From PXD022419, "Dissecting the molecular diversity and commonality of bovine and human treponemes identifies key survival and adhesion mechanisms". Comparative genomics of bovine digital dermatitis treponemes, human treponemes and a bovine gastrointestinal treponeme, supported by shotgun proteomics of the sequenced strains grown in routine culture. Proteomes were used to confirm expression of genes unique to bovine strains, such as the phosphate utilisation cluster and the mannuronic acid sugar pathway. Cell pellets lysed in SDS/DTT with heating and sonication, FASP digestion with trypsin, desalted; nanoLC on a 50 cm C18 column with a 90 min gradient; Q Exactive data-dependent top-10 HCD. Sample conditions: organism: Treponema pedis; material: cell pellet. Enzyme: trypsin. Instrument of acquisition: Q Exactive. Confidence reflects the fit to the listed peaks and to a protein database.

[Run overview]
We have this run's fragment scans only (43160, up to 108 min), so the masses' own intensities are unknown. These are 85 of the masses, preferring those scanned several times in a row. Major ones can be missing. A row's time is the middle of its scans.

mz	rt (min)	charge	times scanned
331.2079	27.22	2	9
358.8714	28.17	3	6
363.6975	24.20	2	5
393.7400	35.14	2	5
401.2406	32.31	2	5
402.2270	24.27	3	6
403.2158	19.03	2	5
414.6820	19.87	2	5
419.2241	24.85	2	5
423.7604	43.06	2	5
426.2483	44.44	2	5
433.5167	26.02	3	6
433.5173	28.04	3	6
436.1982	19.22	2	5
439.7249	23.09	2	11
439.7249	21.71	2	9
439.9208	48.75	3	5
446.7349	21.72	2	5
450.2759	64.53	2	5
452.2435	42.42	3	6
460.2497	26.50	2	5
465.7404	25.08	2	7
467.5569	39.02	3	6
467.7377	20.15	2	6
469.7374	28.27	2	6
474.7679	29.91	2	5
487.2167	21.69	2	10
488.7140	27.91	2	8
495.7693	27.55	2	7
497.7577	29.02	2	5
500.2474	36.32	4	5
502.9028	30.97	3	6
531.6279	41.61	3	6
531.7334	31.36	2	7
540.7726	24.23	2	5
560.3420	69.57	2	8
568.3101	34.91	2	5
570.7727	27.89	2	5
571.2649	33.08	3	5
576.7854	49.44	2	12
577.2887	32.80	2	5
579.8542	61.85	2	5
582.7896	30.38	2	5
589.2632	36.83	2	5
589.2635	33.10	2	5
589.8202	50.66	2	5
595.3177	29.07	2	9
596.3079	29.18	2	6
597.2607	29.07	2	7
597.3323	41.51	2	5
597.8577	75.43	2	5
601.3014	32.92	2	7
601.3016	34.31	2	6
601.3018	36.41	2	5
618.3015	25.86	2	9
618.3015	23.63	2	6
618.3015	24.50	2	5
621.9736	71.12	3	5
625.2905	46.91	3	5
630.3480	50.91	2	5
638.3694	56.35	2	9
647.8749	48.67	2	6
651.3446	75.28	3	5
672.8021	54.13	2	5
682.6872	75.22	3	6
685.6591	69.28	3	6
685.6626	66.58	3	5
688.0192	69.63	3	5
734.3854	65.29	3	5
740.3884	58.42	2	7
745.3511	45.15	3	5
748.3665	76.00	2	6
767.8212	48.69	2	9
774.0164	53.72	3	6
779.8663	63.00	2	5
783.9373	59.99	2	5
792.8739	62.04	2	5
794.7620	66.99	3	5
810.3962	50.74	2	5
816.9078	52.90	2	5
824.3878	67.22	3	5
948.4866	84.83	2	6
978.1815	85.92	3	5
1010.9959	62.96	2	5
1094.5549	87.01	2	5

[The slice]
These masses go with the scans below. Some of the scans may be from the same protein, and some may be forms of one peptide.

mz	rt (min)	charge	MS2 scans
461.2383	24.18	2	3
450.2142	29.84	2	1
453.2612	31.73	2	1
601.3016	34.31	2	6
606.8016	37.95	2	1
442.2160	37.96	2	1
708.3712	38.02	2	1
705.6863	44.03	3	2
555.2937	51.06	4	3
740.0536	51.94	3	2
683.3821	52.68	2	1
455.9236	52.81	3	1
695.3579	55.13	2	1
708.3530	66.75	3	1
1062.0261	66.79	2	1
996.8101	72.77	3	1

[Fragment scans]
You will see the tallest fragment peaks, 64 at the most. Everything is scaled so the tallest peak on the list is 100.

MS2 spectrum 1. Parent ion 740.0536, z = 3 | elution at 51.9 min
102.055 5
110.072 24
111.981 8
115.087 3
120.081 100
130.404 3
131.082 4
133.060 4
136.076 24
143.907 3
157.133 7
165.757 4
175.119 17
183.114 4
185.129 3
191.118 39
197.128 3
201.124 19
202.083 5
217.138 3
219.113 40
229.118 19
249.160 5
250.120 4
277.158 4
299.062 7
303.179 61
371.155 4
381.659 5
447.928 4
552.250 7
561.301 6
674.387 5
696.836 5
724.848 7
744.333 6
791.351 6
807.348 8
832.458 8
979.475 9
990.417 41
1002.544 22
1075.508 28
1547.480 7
Peak identities: 175.12 (y1 +R), 561.30 (y5), 674.39 (y6 +L), 832.46 (y8 +SA), 1002.54 (y10 +GL), 229.12 (b2 +VE), 990.42 (b8), 552.25 (b9 2+ +I), 201.12 (a2), 102.06 (imm. E), 110.07 (imm. H)
Best hit: VEVNC[+57.0215]HHNIIGLSALSAIDR
Confidence: 90%

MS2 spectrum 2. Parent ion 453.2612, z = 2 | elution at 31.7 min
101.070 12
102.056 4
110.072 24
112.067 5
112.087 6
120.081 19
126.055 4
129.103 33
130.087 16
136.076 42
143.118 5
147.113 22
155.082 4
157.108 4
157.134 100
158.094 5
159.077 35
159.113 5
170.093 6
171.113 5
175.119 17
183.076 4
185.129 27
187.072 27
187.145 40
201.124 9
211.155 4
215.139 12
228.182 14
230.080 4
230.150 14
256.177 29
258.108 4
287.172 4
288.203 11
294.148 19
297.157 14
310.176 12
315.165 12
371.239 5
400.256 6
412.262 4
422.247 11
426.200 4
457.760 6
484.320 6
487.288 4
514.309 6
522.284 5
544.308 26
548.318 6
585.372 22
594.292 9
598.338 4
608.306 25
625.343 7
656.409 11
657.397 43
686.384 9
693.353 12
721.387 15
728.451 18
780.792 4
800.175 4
Peak identities: 147.11 (y1 +K), 294.15 (y2 +M[+15.9949]), 608.31 (y6), 721.39 (y7 +L), 185.13 (b2 +AI), 412.26 (b5 +LGG), 129.10 (y1-H2O), 130.09 (y1-NH3), 230.15 (y2-CH4SO), 487.29 (y5-CH4SO), 544.31 (y6-CH4SO), 657.40 (y7-CH4SO), 157.13 (a2), 315.17 (internal LGGS)
Best hit: AILGGSIM[+15.9949]K
Confidence: 75%
Also possible: anything else (25%)

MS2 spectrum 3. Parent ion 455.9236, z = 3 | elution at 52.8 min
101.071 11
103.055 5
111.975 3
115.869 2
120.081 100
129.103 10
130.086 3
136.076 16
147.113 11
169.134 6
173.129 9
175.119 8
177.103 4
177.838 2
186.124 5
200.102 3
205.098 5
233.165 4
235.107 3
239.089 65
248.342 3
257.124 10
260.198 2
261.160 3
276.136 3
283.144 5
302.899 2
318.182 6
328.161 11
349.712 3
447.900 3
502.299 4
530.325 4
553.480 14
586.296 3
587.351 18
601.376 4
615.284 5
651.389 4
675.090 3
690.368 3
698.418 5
Peak identities: 147.11 (y1 +K), 260.20 (y2 +I), 530.33 (y5 +AQA), 587.35 (y6 +G), 261.16 (b2 +LF), 318.18 (b3 +G), 129.10 (y1-H2O), 130.09 (y1-NH3), 233.17 (a2), 257.12 (internal GAQ), 276.14 (internal FGA), 328.16 (internal GAQA), 101.07 (imm. Q), 120.08 (imm. F)
Best hit: LFGAVSGFGAQAIK
Confidence: 90%

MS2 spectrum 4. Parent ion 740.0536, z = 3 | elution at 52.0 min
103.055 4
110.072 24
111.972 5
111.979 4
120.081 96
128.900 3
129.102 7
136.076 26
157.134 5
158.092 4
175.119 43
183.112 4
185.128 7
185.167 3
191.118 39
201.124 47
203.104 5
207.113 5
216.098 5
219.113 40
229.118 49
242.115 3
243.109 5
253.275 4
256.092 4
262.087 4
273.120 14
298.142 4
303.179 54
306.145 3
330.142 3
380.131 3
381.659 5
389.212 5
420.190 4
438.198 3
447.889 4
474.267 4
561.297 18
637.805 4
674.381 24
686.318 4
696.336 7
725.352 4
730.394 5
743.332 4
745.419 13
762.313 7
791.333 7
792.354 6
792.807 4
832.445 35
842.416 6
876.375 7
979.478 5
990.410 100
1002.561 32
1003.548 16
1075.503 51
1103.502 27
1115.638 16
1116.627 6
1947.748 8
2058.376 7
Same precursor as scan 1 and at about the same time. The peaks in common include scan 1's b2, b8, y1, y5, y6, y8 and y10.
Peak identities: 175.12 (y1 +R), 474.27 (y4 +AID), 561.30 (y5 +S), 674.38 (y6 +L), 745.42 (y7 +A), 832.45 (y8 +S), 1002.56 (y10 +GL), 1115.64 (y11 +I), 229.12 (b2 +VE), 876.38 (b7), 990.41 (b8 +N), 1103.50 (b9 +I), 158.09 (y1-NH3), 273.12 (y2-NH3), 201.12 (a2), 1075.50 (a9), 157.13 (internal AL-CO), 185.13 (internal AL), 110.07 (imm. H)
Best hit: VEVNC[+57.0215]HHNIIGLSALSAIDR
Confidence: 99%

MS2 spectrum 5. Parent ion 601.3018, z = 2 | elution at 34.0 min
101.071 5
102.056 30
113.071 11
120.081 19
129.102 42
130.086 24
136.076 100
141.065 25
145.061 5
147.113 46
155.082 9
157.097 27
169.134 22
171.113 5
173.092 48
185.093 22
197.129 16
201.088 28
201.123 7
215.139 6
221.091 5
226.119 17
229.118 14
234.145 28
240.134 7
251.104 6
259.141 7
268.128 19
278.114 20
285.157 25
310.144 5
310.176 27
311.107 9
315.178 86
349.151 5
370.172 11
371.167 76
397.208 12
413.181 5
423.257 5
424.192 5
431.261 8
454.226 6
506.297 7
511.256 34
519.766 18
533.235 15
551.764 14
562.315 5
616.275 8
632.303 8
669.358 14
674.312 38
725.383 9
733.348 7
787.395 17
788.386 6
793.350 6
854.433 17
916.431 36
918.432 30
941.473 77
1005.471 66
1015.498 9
Peak identities: 147.11 (y1 +K), 234.15 (y2 +S), 397.21 (y3 +Y), 454.23 (y4 +G), 511.26 (y5 +G), 674.31 (y6 +Y), 787.40 (y7 +I), 916.43 (y8 +E), 1015.50 (y9 +V), 285.16 (b3 +NAV), 129.10 (y1-H2O), 130.09 (y1-NH3), 268.13 (b3-NH3), 278.11 (internal YGG), 102.06 (imm. E), 136.08 (imm. Y)
Best hit: NAVEIYGGYSK at M+1
Confidence: 99%

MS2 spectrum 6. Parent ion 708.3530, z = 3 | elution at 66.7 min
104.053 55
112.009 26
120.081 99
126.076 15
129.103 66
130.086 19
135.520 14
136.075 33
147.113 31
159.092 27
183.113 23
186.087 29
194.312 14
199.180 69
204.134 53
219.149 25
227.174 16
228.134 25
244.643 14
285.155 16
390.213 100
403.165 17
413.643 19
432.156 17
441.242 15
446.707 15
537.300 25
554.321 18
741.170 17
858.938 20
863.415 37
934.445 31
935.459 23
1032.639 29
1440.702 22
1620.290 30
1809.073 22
Peak identities: 147.11 (y1 +K), 204.13 (y2 +G), 390.21 (y3 +W), 863.42 (y7), 934.45 (y8 +A), 227.17 (b2 +IL), 554.32 (b5 +NNV), 129.10 (y1-H2O), 130.09 (y1-NH3), 537.30 (b5-NH3), 199.18 (a2), 186.09 (internal AN), 228.13 (internal LN), 403.17 (internal C[+57.0215]EI), 432.16 (internal AAC[+57.0215]E), 104.05 (imm. M), 120.08 (imm. F), 159.09 (imm. W)
Best hit: ILNNVFTANAMAAC[+57.0215]EIWGK
Confidence: 90%

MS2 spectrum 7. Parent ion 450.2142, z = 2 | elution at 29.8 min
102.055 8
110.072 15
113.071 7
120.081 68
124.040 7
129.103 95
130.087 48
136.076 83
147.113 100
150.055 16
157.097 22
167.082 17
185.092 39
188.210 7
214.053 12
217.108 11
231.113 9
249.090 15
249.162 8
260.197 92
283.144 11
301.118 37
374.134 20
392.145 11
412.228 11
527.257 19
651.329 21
Peak identities: 147.11 (y1 +K), 260.20 (y2 +I), 651.33 (y5 +EFD), 249.09 (b2 +TM[+15.9949]), 129.10 (y1-H2O), 130.09 (y1-NH3), 185.09 (b2-CH4SO), 374.13 (internal EFD-H2O), 392.15 (internal EFD), 102.06 (imm. E), 120.08 (imm. F)
Best hit: TM[+15.9949]EFDIK
Confidence: 95%

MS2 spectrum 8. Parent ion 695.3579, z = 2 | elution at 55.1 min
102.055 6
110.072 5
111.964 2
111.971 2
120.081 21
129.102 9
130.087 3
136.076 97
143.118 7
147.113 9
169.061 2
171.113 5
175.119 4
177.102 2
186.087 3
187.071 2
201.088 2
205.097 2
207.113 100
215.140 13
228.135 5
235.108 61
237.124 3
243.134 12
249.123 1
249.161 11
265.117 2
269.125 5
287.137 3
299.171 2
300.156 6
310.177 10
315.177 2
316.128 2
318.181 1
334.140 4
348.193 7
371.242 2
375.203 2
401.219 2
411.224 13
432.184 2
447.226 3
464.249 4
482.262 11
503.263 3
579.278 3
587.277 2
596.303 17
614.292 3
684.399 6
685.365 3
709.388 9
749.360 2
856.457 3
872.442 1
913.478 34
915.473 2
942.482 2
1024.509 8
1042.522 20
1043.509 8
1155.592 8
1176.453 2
Peak identities: 147.11 (y1 +K), 310.18 (y2 +Y), 411.22 (y3 +T), 482.26 (y4 +A), 596.30 (y5 +N), 709.39 (y6 +L), 856.46 (y7 +F), 913.48 (y8 +G), 1042.52 (y9 +E), 235.11 (b2 +AY), 348.19 (b3 +L), 129.10 (y1-H2O), 130.09 (y1-NH3), 464.25 (y4-H2O), 579.28 (y5-NH3), 1024.51 (y9-H2O), 207.11 (a2), 169.06 (internal EG-H2O), 177.10 (internal GF-CO), 186.09 (internal NA), 187.07 (internal EG), 205.10 (internal GF), 215.14 (internal LE-CO), 228.14 (internal LN), 237.12 (internal TY-CO), 243.13 (internal LE), 265.12 (internal TY), 269.13 (internal NAT-H2O), 287.14 (internal NAT), 299.17 (internal LNA), 300.16 (internal LEG), 316.13 (internal EGF-H2O), 318.18 (internal GFL), 334.14 (internal EGF), 375.20 (internal FLN), 447.23 (internal LEGF), 102.06 (imm. E), 120.08 (imm. F), 136.08 (imm. Y)
Best hit: AYLEGFLNATYK
Confidence: 99%

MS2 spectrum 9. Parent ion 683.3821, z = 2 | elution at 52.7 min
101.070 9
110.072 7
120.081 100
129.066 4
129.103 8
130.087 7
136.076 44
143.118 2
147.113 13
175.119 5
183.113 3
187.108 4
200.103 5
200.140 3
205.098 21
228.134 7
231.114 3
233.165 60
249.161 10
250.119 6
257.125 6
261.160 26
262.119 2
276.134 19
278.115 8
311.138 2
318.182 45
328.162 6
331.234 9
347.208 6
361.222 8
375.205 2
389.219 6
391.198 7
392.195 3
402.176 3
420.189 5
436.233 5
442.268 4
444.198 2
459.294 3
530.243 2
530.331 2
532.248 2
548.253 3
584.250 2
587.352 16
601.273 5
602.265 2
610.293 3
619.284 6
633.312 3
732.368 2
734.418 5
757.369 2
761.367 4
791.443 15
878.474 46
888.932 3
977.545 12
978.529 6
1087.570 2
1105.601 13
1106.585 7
Same neutral mass as scan 3, at another charge and at about the same time. Recurring here: that scan's b2, b3, y1, y5 and y6.
Peak identities: 147.11 (y1 +K), 331.23 (y3 +AI), 459.29 (y4 +Q), 530.33 (y5 +A), 587.35 (y6 +G), 734.42 (y7 +F), 791.44 (y8 +G), 878.47 (y9 +S), 977.55 (y10 +V), 1105.60 (y12 +GA), 261.16 (b2 +LF), 318.18 (b3 +G), 389.22 (b4 +A), 129.10 (y1-H2O), 130.09 (y1-NH3), 442.27 (y4-NH3), 233.17 (a2), 361.22 (a4), 129.07 (internal GA), 187.11 (internal VS), 200.10 (internal AQ), 205.10 (internal FG), 228.13 (internal GAV), 257.13 (internal GAQ), 262.12 (internal GFG), 276.13 (internal FGA), 328.16 (internal GAQA), 375.21 (internal FGAV), 391.20 (internal VSGF), 101.07 (imm. Q), 120.08 (imm. F)
Best hit: LFGAVSGFGAQAIK
Confidence: 99%

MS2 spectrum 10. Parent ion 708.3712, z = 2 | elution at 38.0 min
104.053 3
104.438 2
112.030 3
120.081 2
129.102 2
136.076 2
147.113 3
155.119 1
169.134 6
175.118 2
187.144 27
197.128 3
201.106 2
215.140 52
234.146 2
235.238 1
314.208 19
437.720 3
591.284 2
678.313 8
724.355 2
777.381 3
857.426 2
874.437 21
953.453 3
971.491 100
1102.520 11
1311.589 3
Peak identities: 175.12 (y1 +R), 591.28 (y6), 678.31 (y7 +S), 777.38 (y8 +V), 874.44 (y9 +P), 437.72 (y9 2+), 971.49 (y10 +P), 1102.52 (y11 +M), 215.14 (b2 +TL), 314.21 (b3 +V), 197.13 (b2-H2O), 187.14 (a2), 104.05 (imm. M)
Best hit: TLVMPPVSSNGTGR
Confidence: 99%

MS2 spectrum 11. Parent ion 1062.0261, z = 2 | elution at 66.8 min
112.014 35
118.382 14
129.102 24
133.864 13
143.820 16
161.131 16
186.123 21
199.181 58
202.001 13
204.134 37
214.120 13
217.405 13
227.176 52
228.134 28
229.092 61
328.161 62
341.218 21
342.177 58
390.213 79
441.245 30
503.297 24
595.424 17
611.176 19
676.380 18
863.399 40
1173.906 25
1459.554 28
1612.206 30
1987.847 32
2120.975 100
The same neutral mass as scan 6, at another charge and at about the same time. Shared peaks include scan 6's b2, y2 and y3.
Peak identities: 204.13 (y2 +GK), 390.21 (y3 +W), 503.30 (y4 +I), 227.18 (b2 +IL), 341.22 (b3 +N), 129.10 (y1-H2O), 186.12 (y2-H2O), 199.18 (a2), 328.16 (internal NNV), 342.18 (internal LNN), 441.25 (internal LNNV)
Best hit: ILNNVFTANAMAAC[+57.0215]EIWGK
Confidence: 90%

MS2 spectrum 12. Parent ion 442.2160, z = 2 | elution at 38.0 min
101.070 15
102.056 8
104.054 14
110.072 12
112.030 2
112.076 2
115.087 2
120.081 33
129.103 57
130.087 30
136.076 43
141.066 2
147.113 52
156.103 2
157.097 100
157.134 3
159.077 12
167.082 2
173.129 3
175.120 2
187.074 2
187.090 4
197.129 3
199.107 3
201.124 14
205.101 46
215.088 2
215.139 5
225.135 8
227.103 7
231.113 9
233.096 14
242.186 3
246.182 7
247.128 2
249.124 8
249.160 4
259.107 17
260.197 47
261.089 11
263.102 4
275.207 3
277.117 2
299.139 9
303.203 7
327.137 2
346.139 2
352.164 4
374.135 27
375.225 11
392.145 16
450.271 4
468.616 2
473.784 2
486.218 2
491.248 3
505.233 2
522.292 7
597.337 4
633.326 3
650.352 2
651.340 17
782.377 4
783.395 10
Compared with scan 7, this peptide measures about 16.00 Da lighter. Recurring here: scan 7's y1, y2 and y5. Shifted by that mass: that scan's b2 to 233.10.
Peak identities: 147.11 (y1 +K), 260.20 (y2 +I), 375.23 (y3 +D), 522.29 (y4 +F), 651.34 (y5 +E), 782.38 (y6 +M), 233.10 (b2 +TM), 129.10 (y1-H2O), 130.09 (y1-NH3), 242.19 (y2-H2O), 633.33 (y5-H2O), 215.09 (b2-H2O), 205.10 (a2), 374.14 (internal EFD-H2O), 392.15 (internal EFD), 505.23 (internal EFDI), 102.06 (imm. E), 104.05 (imm. M), 120.08 (imm. F)
Best hit: TMEFDIK
Confidence: 99%

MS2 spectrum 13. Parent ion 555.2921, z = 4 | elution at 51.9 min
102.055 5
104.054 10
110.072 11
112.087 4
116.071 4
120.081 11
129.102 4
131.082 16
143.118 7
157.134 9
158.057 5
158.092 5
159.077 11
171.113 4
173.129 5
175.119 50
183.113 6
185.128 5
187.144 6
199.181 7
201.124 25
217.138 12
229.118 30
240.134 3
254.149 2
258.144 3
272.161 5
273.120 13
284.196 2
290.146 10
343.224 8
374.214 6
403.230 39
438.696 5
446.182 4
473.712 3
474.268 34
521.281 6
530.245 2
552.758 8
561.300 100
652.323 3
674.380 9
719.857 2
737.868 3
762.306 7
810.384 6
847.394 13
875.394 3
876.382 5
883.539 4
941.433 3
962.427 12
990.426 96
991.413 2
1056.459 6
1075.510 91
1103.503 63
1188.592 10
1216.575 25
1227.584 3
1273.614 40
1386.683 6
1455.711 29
The same neutral mass as scan 1, in a different charge state and at about the same time. Shared peaks include that scan's b2, b8, y1, y5 and y6.
Peak identities: 175.12 (y1 +R), 290.15 (y2 +D), 403.23 (y3 +I), 474.27 (y4 +A), 561.30 (y5 +S), 674.38 (y6 +L), 229.12 (b2 +VE), 876.38 (b7), 438.70 (b7 2+), 990.43 (b8 +N), 1103.50 (b9 +I), 1216.58 (b10 +I), 1273.61 (b11 +G), 1386.68 (b12 +L), 158.09 (y1-NH3), 273.12 (y2-NH3), 1455.71 (b13-H2O), 201.12 (a2), 962.43 (a8), 1075.51 (a9), 1188.59 (a10), 131.08 (internal SA-CO), 143.12 (internal IG-CO), 157.13 (internal AL-CO), 159.08 (internal SA), 171.11 (internal IG), 185.13 (internal AL), 240.13 (internal GLS-H2O), 254.15 (internal LSA-H2O), 258.14 (internal GLS), 272.16 (internal LSA), 284.20 (internal IIG), 102.06 (imm. E), 110.07 (imm. H), 112.09 (imm. R-NH3)
Best hit: VEVNC[+57.0215]HHNIIGLSALSAIDR
Confidence: 99%

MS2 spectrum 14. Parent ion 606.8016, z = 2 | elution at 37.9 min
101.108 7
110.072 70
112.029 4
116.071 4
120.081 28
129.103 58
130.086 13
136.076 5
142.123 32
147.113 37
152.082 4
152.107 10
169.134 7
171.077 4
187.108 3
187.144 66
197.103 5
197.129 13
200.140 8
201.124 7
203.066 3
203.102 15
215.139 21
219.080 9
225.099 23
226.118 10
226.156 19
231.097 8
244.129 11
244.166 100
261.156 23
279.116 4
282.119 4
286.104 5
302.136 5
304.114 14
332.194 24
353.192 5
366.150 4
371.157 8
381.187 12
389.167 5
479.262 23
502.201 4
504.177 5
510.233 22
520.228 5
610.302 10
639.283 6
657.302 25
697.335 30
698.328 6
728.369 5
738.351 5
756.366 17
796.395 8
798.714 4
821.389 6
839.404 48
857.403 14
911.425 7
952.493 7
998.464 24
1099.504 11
Peak identities: 147.11 (y1 +K), 261.16 (y2 +N), 332.19 (y3 +A), 479.26 (y4 +F), 610.30 (y5 +M), 697.34 (y6 +S), 796.40 (y7 +V), 911.43 (y8 +D), 998.46 (y9 +S), 1099.50 (y10 +T), 215.14 (b2 +IT), 129.10 (y1-H2O), 130.09 (y1-NH3), 244.13 (y2-NH3), 197.13 (b2-H2O), 187.14 (a2), 286.10 (internal TSD-H2O), 302.14 (internal SDV), 304.11 (internal TSD), 366.15 (internal SMF), 389.17 (internal SDVS), 101.11 (imm. K), 120.08 (imm. F)
Best hit: ITSDVSMFANK
Confidence: 99%
Likely co-fragmented peptide: HSGVEFVTIPK/2 at m/z 607.33, with 225.10 (b2), 244.17 (y2), 282.12 (b3), 381.19 (b4), 510.23 (b5), 657.30 (b6), 756.37 (b7)

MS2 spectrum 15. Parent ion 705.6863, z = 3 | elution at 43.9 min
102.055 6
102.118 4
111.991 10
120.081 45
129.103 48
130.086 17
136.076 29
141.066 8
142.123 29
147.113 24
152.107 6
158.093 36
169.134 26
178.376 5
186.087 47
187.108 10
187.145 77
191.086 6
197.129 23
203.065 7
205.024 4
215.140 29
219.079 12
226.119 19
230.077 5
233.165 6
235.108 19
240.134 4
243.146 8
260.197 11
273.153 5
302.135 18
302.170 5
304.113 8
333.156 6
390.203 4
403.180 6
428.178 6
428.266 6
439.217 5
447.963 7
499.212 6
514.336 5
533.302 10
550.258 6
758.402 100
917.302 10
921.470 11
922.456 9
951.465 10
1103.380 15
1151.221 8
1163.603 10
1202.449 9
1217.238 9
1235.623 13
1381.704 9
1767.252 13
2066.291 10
Relative to scan 14, the neutral mass is about 902.45 Da heavier. Shared peaks include that scan's b2 and y1. Moved by the same mass: scan 14's y2 to 1163.60 (y10 here), y4 to 1381.70 (y12 here).
Peak identities: 147.11 (y1 +K), 260.20 (y2 +L), 758.40 (y7), 921.47 (y8 +Y), 1163.60 (y10 +NK), 1381.70 (y12 +FA), 215.14 (b2 +IT), 302.17 (b3 +S), 129.10 (y1-H2O), 130.09 (y1-NH3), 197.13 (b2-H2O), 187.15 (a2), 158.09 (internal AN-CO), 186.09 (internal AN), 187.11 (internal VS), 191.09 (internal SM-CO), 203.07 (internal SD), 219.08 (internal SM), 226.12 (internal PQ), 243.15 (internal NK), 302.14 (internal SDV), 304.11 (internal TSD), 333.16 (internal FAN), 403.18 (internal TSDV), 428.18 (internal PQSD), 499.21 (internal PQSDA), 120.08 (imm. F), 136.08 (imm. Y)
Best hit: ITSDVSMFANKYPQSDALK
Confidence: 99%

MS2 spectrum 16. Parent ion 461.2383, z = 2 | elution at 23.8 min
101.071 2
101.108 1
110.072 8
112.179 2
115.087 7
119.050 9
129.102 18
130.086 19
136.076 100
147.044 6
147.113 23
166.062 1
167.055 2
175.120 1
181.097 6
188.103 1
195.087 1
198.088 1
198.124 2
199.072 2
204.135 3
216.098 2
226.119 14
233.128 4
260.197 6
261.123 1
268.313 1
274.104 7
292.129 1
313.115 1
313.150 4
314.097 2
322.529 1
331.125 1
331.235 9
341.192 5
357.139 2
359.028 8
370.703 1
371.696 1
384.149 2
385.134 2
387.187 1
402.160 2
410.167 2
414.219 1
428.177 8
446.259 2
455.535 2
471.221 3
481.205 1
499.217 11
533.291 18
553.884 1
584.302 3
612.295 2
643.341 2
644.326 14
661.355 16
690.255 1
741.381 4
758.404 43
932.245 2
Relative to scan 15, the neutral mass is about 1193.58 Da lighter. Shared peaks include that scan's y1, y2 and y7.
Peak identities: 147.11 (y1 +K), 260.20 (y2 +L), 331.24 (y3 +A), 446.26 (y4 +D), 533.29 (y5 +S), 661.36 (y6 +Q), 758.40 (y7 +P), 261.12 (b2 +YP), 129.10 (y1-H2O), 130.09 (y1-NH3), 643.34 (y6-H2O), 644.33 (y6-NH3), 741.38 (y7-NH3), 370.70 (y7-H2O 2+), 233.13 (a2), 188.10 (internal QS-CO), 198.09 (internal QS-H2O), 198.12 (internal PQ-CO), 216.10 (internal QS), 226.12 (internal PQ), 274.10 (internal SDA), 313.12 (internal QSD-H2O), 313.15 (internal PQS), 331.13 (internal QSD), 387.19 (internal SDAL), 402.16 (internal QSDA), 428.18 (internal PQSD), 499.22 (internal PQSDA), 612.30 (internal PQSDAL), 101.07 (imm. Q), 101.11 (imm. K), 136.08 (imm. Y)
Best hit: YPQSDALK
Confidence: 99%

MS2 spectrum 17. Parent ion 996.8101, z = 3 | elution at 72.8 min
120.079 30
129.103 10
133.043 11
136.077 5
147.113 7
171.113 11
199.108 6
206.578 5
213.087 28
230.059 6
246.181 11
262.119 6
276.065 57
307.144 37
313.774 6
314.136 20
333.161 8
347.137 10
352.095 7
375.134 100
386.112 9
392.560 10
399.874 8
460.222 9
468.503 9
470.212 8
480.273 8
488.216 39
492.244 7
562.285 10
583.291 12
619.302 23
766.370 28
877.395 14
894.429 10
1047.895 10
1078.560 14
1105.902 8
Peak identities: 147.11 (y1 +K), 246.18 (y2 +V), 562.29 (y6), 619.30 (y7 +G), 766.37 (y8 +F), 894.43 (y9 +Q), 1078.56 (y11 +AI), 276.07 (b2 +C[+57.0215]D), 375.13 (b3 +V), 488.22 (b4 +L), 129.10 (y1-H2O), 877.40 (y9-NH3), 470.21 (b4-H2O), 583.29 (b5-H2O), 133.04 (a1), 347.14 (a3), 460.22 (a4), 262.12 (internal FN), 120.08 (imm. F)
Best hit: C[+57.0215]DVLIQNC[+57.0215]LFNNASNFAIQFGGSGDVK
Confidence: 90%

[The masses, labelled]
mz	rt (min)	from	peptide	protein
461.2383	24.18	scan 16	YPQSDALK	DUF1565 domain-containing protein (S6A218)
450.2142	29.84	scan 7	TM[+15.9949]EFDIK	DUF1565 domain-containing protein (S6A218)
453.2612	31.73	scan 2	AILGGSIM[+15.9949]K (uncertain)	DUF1565 domain-containing protein (S6A218), if the peptide is right
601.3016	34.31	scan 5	NAVEIYGGYSK at M+1	DUF1565 domain-containing protein (S6A218)
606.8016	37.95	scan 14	ITSDVSMFANK	DUF1565 domain-containing protein (S6A218)
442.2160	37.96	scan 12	TMEFDIK	DUF1565 domain-containing protein (S6A218)
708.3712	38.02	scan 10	TLVMPPVSSNGTGR	DUF1565 domain-containing protein (S6A218)
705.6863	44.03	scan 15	ITSDVSMFANKYPQSDALK	DUF1565 domain-containing protein (S6A218)
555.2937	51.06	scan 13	VEVNC[+57.0215]HHNIIGLSALSAIDR	DUF1565 domain-containing protein (S6A218)
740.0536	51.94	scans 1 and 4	VEVNC[+57.0215]HHNIIGLSALSAIDR	DUF1565 domain-containing protein (S6A218)
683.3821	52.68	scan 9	LFGAVSGFGAQAIK	DUF1565 domain-containing protein (S6A218)
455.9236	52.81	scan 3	LFGAVSGFGAQAIK	DUF1565 domain-containing protein (S6A218)
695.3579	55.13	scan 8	AYLEGFLNATYK	DUF1565 domain-containing protein (S6A218)
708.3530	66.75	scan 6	ILNNVFTANAMAAC[+57.0215]EIWGK	DUF1565 domain-containing protein (S6A218)
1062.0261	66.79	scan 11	ILNNVFTANAMAAC[+57.0215]EIWGK	DUF1565 domain-containing protein (S6A218)
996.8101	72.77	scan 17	C[+57.0215]DVLIQNC[+57.0215]LFNNASNFAIQFGGSGDVK	DUF1565 domain-containing protein (S6A218)

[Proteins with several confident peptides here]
- Scans 1, 3, 4, 5, 6, 7, 8, 9, 10, 11, 12, 13, 14, 15, 16 and 17: 11 peptides of DUF1565 domain-containing protein (TPE_2561, S6A218, Treponema pedis). These scans cover residues 87-97, 109-122, 126-132, 199-244, 283-302, 376-387 and 413-445 of its 445 residues. Scan 2 may belong here too.